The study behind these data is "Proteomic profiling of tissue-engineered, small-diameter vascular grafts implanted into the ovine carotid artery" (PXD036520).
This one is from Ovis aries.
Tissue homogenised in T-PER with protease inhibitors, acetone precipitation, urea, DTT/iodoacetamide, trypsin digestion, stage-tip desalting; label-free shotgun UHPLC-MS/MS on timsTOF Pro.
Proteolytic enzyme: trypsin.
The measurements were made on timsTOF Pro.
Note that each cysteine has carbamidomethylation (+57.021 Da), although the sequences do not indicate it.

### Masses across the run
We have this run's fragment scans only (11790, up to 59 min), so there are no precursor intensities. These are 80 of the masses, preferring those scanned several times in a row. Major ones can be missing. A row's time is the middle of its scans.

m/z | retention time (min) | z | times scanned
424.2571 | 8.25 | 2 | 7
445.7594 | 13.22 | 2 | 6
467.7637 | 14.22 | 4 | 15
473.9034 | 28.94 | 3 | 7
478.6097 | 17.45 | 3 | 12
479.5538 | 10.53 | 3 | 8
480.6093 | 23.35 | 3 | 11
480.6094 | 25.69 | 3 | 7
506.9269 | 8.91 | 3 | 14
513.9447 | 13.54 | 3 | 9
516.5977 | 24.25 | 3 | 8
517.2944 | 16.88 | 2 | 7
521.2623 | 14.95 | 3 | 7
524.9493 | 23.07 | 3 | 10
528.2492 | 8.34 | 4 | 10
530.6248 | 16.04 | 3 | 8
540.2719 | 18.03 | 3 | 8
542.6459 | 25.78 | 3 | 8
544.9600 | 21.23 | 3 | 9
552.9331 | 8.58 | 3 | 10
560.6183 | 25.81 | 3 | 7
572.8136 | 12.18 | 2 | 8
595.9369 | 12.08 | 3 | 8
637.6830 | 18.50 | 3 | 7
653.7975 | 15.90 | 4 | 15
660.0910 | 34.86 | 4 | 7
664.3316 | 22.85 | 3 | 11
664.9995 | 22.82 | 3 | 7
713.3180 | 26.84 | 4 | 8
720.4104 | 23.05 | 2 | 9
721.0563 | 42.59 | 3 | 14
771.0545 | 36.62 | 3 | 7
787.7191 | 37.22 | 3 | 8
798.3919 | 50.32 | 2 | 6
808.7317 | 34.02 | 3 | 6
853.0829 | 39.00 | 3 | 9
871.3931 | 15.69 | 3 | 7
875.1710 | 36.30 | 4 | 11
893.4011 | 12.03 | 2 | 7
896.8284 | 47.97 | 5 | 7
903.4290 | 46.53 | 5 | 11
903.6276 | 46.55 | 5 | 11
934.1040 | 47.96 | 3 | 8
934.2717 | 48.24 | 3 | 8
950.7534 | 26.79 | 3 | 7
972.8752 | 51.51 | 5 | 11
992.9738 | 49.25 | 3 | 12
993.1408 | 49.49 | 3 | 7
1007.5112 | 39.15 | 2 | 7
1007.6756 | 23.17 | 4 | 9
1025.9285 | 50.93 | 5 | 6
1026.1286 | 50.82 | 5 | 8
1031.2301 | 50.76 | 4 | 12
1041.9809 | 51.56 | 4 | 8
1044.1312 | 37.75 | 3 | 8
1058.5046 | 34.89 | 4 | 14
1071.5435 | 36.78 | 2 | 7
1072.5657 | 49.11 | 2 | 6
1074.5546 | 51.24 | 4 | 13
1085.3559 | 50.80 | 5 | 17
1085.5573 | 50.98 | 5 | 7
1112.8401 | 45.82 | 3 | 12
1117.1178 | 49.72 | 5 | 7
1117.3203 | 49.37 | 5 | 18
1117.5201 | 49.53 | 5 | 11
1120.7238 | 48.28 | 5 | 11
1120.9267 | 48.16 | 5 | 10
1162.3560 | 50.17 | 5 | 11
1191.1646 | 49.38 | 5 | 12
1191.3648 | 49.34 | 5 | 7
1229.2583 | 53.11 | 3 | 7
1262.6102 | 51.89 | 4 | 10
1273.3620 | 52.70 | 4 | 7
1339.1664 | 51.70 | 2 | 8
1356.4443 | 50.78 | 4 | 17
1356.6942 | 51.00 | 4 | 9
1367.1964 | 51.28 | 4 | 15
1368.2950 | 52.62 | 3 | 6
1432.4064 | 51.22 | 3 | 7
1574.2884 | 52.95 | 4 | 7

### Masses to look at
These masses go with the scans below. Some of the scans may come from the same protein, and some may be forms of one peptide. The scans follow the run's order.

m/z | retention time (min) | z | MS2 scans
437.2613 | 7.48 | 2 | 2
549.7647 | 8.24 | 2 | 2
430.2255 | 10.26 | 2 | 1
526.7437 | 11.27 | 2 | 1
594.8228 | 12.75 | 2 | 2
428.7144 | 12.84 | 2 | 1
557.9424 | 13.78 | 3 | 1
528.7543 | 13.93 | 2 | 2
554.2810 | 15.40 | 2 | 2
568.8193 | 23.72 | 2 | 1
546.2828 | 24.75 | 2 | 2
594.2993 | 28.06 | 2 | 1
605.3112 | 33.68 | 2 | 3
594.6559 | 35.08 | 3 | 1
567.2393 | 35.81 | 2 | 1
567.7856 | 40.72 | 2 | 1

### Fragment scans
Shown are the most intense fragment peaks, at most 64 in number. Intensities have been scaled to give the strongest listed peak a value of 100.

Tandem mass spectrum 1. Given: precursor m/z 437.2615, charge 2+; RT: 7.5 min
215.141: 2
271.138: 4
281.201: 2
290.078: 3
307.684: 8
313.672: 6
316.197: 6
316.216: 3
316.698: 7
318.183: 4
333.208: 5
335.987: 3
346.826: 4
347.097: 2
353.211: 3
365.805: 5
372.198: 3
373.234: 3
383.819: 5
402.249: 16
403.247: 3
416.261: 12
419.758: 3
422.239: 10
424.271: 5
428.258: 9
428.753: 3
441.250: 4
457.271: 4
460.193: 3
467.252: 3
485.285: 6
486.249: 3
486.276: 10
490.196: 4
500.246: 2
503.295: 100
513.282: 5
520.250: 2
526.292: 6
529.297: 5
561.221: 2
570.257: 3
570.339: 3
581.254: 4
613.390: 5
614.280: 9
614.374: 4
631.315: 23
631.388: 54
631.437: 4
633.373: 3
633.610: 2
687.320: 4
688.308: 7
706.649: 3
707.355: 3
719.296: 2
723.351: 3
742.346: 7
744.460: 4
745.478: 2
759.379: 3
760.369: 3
Suggested sequence: ELKSQLR
P(correct): 85%
Competing matches: something unlisted (prob. 15%)
From: Fibrinogen alpha chain (JEQ12_007053, A0A835ZZ97)
Fragment ions: 503.295 = y4, 631.388 = y5, 416.261 = y3, 428.258 = precursor-H2O^2, 307.684 = y5-NH3^2, 485.285 = y4-H2O, 316.197 = y5^2, 744.460 = y6, 428.753 = precursor-NH3^2, 215.141 = a2

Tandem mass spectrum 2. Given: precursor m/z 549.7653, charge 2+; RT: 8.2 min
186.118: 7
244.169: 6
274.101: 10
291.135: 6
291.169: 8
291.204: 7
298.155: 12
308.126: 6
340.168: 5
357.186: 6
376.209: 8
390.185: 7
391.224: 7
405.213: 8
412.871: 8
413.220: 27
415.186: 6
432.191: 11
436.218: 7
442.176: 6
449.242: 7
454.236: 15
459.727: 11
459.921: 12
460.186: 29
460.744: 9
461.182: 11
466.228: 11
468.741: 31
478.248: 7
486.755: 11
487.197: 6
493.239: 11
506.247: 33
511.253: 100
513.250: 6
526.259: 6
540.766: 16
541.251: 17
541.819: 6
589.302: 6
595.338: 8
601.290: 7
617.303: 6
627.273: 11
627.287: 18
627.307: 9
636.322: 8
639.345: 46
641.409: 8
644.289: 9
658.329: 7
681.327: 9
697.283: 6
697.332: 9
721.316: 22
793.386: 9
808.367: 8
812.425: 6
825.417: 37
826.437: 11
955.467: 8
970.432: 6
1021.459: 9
Suggested sequence: SGEWKGYSGK
P(correct): 99%
From: Glucose-6-phosphate isomerase (GPI, A0AC11BKA2)
Fragment ions: 511.253 = y5, 639.345 = y6, 825.417 = y7, 506.247 = y9^2, 468.741 = y8-H2O^2, 460.186 = b4, 413.220 = y7^2, 627.287 = b6-H2O, 541.251 = precursor-NH3^2, 540.766 = precursor-H2O^2, 454.236 = y4, 432.191 = a4, 493.239 = y5-H2O, 274.101 = b3, 291.169 = y3, 808.367 = b7, 436.218 = y4-H2O, 308.126 = int. GYS, 442.176 = b4-H2O

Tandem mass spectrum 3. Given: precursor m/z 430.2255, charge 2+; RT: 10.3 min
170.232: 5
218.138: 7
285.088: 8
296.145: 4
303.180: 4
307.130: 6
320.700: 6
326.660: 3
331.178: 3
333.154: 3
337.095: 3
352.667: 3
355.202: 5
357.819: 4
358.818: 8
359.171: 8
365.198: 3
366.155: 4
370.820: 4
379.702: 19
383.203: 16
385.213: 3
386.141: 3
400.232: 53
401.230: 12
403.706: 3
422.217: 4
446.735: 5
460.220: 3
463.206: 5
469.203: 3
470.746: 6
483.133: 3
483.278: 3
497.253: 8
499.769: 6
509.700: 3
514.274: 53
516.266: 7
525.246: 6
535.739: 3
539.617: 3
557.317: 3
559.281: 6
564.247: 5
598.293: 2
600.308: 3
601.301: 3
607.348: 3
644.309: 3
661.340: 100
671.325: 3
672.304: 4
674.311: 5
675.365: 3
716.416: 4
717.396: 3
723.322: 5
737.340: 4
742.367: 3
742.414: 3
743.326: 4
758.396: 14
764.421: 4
Suggested sequence: TPFNPQR
P(correct): 99%
From: Uncharacterized protein (A0AC11BDH1)
Fragment ions: 661.340 = y5, 400.232 = y3, 514.274 = y4, 379.702 = y6^2, 383.203 = y3-NH3, 758.396 = y6, 359.171 = int. PFN, 497.253 = y4-NH3, 303.180 = y2, 331.178 = y5^2, 460.220 = b4, 644.309 = y5-NH3

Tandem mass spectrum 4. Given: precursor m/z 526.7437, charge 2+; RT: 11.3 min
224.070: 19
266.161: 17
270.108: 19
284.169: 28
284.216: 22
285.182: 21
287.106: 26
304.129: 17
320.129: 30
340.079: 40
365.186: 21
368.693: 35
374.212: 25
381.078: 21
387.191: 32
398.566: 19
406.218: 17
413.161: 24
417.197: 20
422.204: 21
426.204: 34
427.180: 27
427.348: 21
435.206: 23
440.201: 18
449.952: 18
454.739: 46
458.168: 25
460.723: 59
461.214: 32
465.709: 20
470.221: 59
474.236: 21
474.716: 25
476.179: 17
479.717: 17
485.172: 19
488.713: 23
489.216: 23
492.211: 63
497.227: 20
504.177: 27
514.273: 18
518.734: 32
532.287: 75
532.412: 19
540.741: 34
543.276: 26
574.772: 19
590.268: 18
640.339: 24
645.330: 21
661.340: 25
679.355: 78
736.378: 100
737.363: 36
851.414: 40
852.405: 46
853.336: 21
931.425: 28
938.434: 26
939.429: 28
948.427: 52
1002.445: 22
Suggested sequence: NSDGFFTHK
P(correct): 99%
From: Fibrinogen alpha chain (JEQ12_007053, A0A835ZZ97)
Fragment ions: 736.378 = y6, 679.355 = y5, 532.287 = y4, 460.723 = y8-H2O^2, 851.414 = y7, 368.693 = y6^2, 426.204 = y7^2, 461.214 = y8-NH3^2, 284.169 = y2, 939.429 = y8 iso1, 504.177 = b5-NH3, 938.434 = y8, 661.340 = y5-H2O, 417.197 = y7-H2O^2, 514.273 = y4-H2O, 266.161 = y2-H2O

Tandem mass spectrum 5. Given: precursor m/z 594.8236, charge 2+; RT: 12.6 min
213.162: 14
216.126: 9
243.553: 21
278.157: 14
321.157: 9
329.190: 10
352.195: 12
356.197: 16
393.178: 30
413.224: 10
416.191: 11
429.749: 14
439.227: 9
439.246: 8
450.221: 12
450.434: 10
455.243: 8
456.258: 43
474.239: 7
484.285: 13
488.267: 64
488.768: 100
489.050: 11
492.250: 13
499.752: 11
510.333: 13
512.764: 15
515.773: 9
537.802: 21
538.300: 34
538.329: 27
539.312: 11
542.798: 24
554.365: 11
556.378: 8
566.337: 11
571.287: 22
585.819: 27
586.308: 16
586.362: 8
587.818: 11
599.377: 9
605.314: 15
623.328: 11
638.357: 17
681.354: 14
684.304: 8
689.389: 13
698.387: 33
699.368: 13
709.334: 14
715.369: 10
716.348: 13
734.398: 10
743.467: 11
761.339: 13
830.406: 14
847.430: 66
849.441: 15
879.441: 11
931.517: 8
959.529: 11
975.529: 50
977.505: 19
Suggested sequence: NVKNQLVDMK
P(correct): 99%
From: Fibrinogen alpha chain (JEQ12_007053, A0A835ZZ97)
Fragment ions: 847.430 = y7, 488.267 = y8^2, 975.529 = y8, 456.258 = b4, 393.178 = y3, 585.819 = precursor-H2O^2, 537.802 = y9^2, 586.308 = precursor-NH3^2, 512.764 = b9-H2O^2, 278.157 = y2, 830.406 = y7-NH3, 484.285 = int. KNQL, 492.250 = y4, 715.369 = y6-H2O, 439.227 = b4-NH3, 474.239 = y4-H2O

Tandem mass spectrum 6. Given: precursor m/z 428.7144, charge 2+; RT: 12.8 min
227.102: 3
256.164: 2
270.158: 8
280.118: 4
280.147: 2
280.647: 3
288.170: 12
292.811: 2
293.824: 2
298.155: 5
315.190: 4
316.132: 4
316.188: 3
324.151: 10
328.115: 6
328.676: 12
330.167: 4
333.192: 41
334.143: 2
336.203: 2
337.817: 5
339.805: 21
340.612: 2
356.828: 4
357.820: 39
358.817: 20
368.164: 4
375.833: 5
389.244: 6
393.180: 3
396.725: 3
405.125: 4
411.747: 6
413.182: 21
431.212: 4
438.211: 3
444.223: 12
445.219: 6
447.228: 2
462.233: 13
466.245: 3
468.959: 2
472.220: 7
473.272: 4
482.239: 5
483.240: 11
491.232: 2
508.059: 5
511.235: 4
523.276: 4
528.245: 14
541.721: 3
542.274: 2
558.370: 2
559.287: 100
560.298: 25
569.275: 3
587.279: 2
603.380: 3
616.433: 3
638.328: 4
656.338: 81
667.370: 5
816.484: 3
Suggested sequence: EAPPEWK
P(correct): 90%
From: Fibrinogen alpha chain (JEQ12_007053, A0A835ZZ97)
Fragment ions: 559.287 = y4, 656.338 = y5, 333.192 = y2, 413.182 = int. PEW, 462.233 = y3, 444.223 = y3-H2O, 328.676 = y5^2, 638.328 = y5-H2O, 227.102 = int. PE, 280.147 = y4^2

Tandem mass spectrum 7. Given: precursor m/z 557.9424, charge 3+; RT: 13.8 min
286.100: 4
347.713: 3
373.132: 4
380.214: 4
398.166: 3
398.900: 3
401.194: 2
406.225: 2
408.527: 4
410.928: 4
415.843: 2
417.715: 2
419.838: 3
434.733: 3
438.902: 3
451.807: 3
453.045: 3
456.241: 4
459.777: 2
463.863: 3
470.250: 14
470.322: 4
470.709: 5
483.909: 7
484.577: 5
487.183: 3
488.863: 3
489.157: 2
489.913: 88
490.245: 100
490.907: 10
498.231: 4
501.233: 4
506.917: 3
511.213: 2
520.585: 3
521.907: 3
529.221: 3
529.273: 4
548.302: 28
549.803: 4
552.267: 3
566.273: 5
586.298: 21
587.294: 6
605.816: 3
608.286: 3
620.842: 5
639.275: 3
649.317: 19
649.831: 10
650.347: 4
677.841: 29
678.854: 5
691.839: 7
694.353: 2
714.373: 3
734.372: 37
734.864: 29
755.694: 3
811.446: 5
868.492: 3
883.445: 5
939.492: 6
Suggested sequence: GFP[Oxidation]GSDGVAGPKGPAGER
P(correct): 90%
From: Collagen alpha-1(I) chain (JEQ12_002924, A0A835ZZ30)
Fragment ions: 490.245 = y16^3 iso1, 489.913 = y16^3, 734.372 = y16^2, 677.841 = y15^2, 548.302 = y12^2, 586.298 = y6, 649.317 = y14^2, 470.250 = y10^2, 939.492 = y10, 811.446 = y8, 529.273 = y5, 605.816 = y13^2, 434.733 = y9^2, 552.267 = precursor-NH3^3, 406.225 = y8^2

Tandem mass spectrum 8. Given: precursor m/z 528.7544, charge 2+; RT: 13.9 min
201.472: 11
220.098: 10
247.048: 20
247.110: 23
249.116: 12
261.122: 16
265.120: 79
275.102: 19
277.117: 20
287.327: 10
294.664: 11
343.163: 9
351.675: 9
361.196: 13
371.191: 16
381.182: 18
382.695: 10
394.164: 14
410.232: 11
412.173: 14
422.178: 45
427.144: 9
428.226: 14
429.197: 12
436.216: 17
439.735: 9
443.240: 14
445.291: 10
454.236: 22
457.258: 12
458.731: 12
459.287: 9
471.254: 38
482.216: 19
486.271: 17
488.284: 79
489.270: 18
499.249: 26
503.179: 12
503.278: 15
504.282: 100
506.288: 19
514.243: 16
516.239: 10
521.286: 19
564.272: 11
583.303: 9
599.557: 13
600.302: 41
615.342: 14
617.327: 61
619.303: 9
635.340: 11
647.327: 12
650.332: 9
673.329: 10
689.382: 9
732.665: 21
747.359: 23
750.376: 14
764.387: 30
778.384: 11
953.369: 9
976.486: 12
Suggested sequence: EYFEKVNQ
P(correct): 95%
From: Peroxiredoxin 3 (PRDX3, A0AC11BR67)
Fragment ions: 504.282 = int. FEKV, 265.120 = a2, 488.284 = y4, 617.327 = y5, 422.178 = b3-H2O, 600.302 = y5-NH3, 471.254 = y4-NH3, 764.387 = y6, 747.359 = y6-NH3, 275.102 = b2-H2O, 261.122 = y2, 778.384 = b6-H2O, 382.695 = y6^2, 343.163 = y3-NH3

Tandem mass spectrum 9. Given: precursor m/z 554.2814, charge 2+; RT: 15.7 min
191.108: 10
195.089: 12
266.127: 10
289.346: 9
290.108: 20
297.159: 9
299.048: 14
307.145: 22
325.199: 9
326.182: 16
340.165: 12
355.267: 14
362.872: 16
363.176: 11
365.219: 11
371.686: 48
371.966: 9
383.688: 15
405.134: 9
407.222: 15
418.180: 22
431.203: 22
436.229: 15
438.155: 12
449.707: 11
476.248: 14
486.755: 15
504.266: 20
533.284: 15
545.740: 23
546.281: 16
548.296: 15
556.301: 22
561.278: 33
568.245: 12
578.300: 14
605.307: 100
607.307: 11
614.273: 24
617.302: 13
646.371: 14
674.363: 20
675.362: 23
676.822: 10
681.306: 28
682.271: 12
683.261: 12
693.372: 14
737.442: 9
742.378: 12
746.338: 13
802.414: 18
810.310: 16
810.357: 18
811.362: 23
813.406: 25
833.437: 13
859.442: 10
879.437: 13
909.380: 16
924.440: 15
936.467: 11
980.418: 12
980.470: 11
Suggested sequence: ALLEM[Oxidation]QQMK
P(correct): 45%
Competing matches: ALLEMQQM[Oxidation]K (prob. 45%)
From: Fibrinogen alpha chain (JEQ12_007053, A0A835ZZ97)
Fragment ions under the best match: 681.306 = y5, 810.357 = y6

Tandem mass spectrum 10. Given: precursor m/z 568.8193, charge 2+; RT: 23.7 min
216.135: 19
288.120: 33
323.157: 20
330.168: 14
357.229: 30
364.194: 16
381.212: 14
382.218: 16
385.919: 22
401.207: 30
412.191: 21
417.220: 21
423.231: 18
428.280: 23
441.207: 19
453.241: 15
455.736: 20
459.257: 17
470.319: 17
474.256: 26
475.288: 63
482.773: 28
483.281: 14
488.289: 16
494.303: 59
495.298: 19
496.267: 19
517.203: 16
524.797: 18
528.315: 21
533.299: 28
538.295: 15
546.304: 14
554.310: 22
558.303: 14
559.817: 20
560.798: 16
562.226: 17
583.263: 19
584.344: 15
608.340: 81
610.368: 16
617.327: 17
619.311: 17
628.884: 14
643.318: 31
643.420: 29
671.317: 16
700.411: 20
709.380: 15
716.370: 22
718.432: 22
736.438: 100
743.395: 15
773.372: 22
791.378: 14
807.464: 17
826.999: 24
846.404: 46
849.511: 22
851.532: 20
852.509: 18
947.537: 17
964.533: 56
Suggested sequence: ATDLKNLFSK
P(correct): 99%
From: Uncharacterized protein (JEQ12_016440, A0A6P7E3D1)
Fragment ions: 736.438 = y6, 608.340 = y5, 494.303 = y4, 964.533 = y8, 288.120 = b3, 401.207 = b4, 482.773 = y8^2, 533.299 = y9^2, 474.256 = y8-NH3^2, 718.432 = y6-H2O, 849.511 = y7, 559.817 = precursor-H2O^2, 216.135 = y2-H2O, 524.797 = y9-NH3^2, 947.537 = y8-NH3, 364.194 = y3-NH3, 330.168 = int. TDL, 381.212 = y3

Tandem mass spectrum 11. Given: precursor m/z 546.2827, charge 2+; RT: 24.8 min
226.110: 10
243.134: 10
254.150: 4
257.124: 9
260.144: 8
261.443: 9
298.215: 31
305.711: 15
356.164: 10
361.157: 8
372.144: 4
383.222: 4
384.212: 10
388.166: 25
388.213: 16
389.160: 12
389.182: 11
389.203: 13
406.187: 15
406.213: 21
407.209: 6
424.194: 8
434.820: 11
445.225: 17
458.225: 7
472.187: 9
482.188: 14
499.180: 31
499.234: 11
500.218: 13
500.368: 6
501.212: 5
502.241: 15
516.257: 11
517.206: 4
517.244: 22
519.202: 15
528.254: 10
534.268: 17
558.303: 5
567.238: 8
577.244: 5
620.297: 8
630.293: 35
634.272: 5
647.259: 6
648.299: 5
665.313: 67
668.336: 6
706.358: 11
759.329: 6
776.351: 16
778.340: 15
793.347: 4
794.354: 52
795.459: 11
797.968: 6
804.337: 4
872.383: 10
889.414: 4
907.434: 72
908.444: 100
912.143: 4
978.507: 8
Suggested sequence: ALLEMQQMK
P(correct): 99%
From: Fibrinogen alpha chain (JEQ12_007053, A0A835ZZ97)
Fragment ions: 907.434 = y7, 665.313 = y5, 794.354 = y6, 298.215 = b3, 388.166 = int. MQQ, 517.244 = y4-NH3, 406.213 = y3, 534.268 = y4, 445.225 = y7-H2O^2, 776.351 = y6-H2O, 502.241 = y8-NH3^2, 389.160 = y6-NH3^2, 389.182 = y3-NH3, 260.144 = y2-H2O, 668.336 = b6-H2O, 558.303 = b5, 517.206 = int. EMQQ, 889.414 = y7-H2O

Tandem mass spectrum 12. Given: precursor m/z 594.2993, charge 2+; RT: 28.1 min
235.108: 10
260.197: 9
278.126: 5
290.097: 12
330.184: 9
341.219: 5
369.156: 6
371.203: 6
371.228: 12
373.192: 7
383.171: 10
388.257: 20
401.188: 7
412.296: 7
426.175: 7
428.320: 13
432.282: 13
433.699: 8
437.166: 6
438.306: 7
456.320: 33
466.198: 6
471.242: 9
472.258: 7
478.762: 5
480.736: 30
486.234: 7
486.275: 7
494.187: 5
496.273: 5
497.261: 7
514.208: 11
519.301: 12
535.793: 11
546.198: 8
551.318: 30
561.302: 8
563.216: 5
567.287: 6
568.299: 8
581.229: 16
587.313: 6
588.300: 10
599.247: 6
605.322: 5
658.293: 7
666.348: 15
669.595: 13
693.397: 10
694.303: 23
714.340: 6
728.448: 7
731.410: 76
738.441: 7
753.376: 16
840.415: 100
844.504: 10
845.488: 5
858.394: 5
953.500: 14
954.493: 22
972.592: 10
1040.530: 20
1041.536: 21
Suggested sequence: FSISSN[Deamidated]YQLK
P(correct): 99%
From: Uncharacterized protein (A0AC11BDH1)
Fragment ions: 840.415 = y7, 551.318 = y4, 1041.536 = y9 iso1, 1040.530 = y9, 388.257 = y3, 753.376 = y6, 666.348 = y5, 953.500 = y8, 371.228 = y3-NH3, 290.097 = int. SSN[Deamidated], 235.108 = b2, 330.184 = b3-H2O, 260.197 = y2, 494.187 = int. SN[Deamidated]YQ

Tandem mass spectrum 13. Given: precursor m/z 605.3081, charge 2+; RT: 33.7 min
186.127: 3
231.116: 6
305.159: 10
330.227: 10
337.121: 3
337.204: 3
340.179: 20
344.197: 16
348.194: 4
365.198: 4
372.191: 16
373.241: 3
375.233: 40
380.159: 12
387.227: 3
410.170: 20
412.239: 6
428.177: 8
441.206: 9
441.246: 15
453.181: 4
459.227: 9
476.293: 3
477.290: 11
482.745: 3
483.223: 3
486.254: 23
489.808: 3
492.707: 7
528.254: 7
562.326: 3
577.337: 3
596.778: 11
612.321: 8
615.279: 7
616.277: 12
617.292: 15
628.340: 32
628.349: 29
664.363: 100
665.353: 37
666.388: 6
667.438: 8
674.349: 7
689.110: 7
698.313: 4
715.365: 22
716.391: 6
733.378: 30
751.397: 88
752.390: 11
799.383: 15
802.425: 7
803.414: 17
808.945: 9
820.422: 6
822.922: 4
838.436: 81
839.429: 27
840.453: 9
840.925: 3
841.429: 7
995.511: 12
Suggested sequence: [Gln->pyro-Glu]-QFLSSSTTISR
P(correct): 99%
From: Fibrinogen alpha chain (JEQ12_007053, A0A835ZZ97)
Fragment ions: 664.363 = y6, 751.397 = y7, 838.436 = y8, 375.233 = y3, 733.378 = y7-H2O, 344.197 = a3, 372.191 = b3, 441.206 = b4-H2O, 459.227 = b4, 528.254 = b5-H2O, 615.279 = b6-H2O, 231.116 = a2, 820.422 = y8-H2O, 348.194 = int. FLS, 577.337 = y5

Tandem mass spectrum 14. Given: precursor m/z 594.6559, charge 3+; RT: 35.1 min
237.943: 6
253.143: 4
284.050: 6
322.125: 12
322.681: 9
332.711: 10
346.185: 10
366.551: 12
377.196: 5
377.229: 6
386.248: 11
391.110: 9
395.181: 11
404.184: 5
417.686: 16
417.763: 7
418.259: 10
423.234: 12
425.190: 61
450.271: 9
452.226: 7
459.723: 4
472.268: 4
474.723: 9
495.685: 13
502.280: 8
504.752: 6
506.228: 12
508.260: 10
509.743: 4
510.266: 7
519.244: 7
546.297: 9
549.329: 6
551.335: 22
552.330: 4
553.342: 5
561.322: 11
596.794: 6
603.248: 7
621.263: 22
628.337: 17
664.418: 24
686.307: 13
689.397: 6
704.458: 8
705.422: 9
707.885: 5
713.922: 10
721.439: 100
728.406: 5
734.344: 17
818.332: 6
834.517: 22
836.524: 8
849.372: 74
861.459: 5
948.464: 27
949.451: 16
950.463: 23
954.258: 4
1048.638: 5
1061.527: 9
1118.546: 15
Suggested sequence: YGREDLDVLGLTFRK
P(correct): 99%
From: Arrestin beta 1 (ARRB1, A0AC11DYR5)
Fragment ions: 721.439 = y6, 849.372 = b7, 425.190 = b7^2, 664.418 = y5, 551.335 = y4, 834.517 = y7, 621.263 = b5, 734.344 = b6, 1118.546 = b10, 506.228 = b4, 332.711 = y5^2, 1061.527 = b9, 474.723 = b8^2, 417.763 = y7^2, 603.248 = b5-H2O, 377.196 = b3

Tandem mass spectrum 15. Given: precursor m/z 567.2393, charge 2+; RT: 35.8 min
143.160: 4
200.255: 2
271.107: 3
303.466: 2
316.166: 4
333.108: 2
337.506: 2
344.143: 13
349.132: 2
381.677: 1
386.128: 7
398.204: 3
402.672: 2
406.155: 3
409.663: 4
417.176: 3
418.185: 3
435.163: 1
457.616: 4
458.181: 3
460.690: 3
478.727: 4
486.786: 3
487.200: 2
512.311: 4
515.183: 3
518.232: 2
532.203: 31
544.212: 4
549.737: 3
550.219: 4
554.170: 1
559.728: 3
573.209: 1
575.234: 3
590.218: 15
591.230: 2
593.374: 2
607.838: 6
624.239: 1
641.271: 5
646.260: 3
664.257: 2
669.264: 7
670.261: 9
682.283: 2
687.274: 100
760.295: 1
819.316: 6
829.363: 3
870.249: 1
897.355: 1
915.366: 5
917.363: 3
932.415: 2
Suggested sequence: AFPMPGFDDH
P(correct): 99%
From: Serine hydroxymethyltransferase 2 (SHMT2, A0AC11AT16)
Fragment ions: 687.274 = y6, 532.203 = int. PGFDD, 590.218 = y5, 344.143 = y6^2, 386.128 = y3, 669.264 = y6-H2O, 915.366 = y8, 316.166 = b3, 409.663 = y7^2, 458.181 = y8^2, 515.183 = y4-H2O, 417.176 = int. PGFD, 271.107 = y2, 897.355 = y8-H2O

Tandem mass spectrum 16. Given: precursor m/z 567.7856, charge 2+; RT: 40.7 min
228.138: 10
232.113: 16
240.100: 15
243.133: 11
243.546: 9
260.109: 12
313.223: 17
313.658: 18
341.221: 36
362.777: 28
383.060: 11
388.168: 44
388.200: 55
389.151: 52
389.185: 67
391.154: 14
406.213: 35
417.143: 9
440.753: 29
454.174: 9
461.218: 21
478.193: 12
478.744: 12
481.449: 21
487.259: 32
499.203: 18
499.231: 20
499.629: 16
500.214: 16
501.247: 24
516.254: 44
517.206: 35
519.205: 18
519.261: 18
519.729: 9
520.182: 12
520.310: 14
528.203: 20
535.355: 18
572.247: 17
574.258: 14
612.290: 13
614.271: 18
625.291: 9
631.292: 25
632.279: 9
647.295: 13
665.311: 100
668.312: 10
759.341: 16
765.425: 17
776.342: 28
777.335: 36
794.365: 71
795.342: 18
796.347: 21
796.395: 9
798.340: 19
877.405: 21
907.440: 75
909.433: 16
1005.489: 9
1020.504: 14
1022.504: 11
Relative to scan 11, this peptide measures about 43.01 Da heavier. Shared peaks include that scan's y3, y5, y6 and y7. Moved by the same mass: scan 11's b3 to 341.221.
Suggested sequence: [Carbamyl]-ALLEMQQMK
P(correct): 85%
Competing matches: something unlisted (prob. 15%)
From: Fibrinogen alpha chain (JEQ12_007053, A0A835ZZ97)
Fragment ions: 665.311 = y5, 907.440 = y7, 794.365 = y6, 389.185 = y3-NH3, 388.200 = y3-H2O, 389.151 = int. EMQ, 388.168 = int. MQQ, 341.221 = b3, 777.335 = y6-NH3, 406.213 = y3, 517.206 = int. EMQQ, 487.259 = int. LLEM, 776.342 = y6-H2O, 519.205 = int. MQQM, 313.223 = a3, 1020.504 = y8, 228.138 = b2

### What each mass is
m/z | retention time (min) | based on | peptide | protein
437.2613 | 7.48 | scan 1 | ELKSQLR | Fibrinogen alpha chain (A0A835ZZ97)
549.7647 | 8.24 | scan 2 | SGEWKGYSGK | GPI
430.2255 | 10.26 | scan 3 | TPFNPQR | Uncharacterized protein (A0AC11BDH1)
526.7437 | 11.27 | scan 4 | NSDGFFTHK | Fibrinogen alpha chain (A0A835ZZ97)
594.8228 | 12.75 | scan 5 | NVKNQLVDMK | Fibrinogen alpha chain (A0A835ZZ97)
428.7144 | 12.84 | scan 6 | EAPPEWK | Fibrinogen alpha chain (A0A835ZZ97)
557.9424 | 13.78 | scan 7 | GFP[Oxidation]GSDGVAGPKGPAGER | Collagen alpha-1(I) chain (A0A835ZZ30)
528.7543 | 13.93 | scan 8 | EYFEKVNQ | PRDX3
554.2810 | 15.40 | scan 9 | ALLEM[Oxidation]QQMK (site uncertain) | Fibrinogen alpha chain (A0A835ZZ97)
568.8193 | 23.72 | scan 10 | ATDLKNLFSK | Uncharacterized protein (A0A6P7E3D1)
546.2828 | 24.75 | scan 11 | ALLEMQQMK | Fibrinogen alpha chain (A0A835ZZ97)
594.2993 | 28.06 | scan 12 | FSISSN[Deamidated]YQLK | Uncharacterized protein (A0AC11BDH1)
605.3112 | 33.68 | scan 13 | [Gln->pyro-Glu]-QFLSSSTTISR | Fibrinogen alpha chain (A0A835ZZ97)
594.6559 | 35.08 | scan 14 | YGREDLDVLGLTFRK | ARRB1
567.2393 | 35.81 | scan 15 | AFPMPGFDDH | SHMT2
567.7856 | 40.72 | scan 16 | [Carbamyl]-ALLEMQQMK | Fibrinogen alpha chain (A0A835ZZ97)

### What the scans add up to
- Scans 1, 4, 5, 6, 9, 11, 13 and 16: 6 peptides of Fibrinogen alpha chain (JEQ12_007053, A0A835ZZ97). These scans cover residues 187-196, 265-287, 549-557 and 590-600 of its 655 residues.
- Scans 3 and 12: 2 peptides of Uncharacterized protein (A0AC11BDH1). These scans cover residues 275-281 and 371-380 of its 475 residues.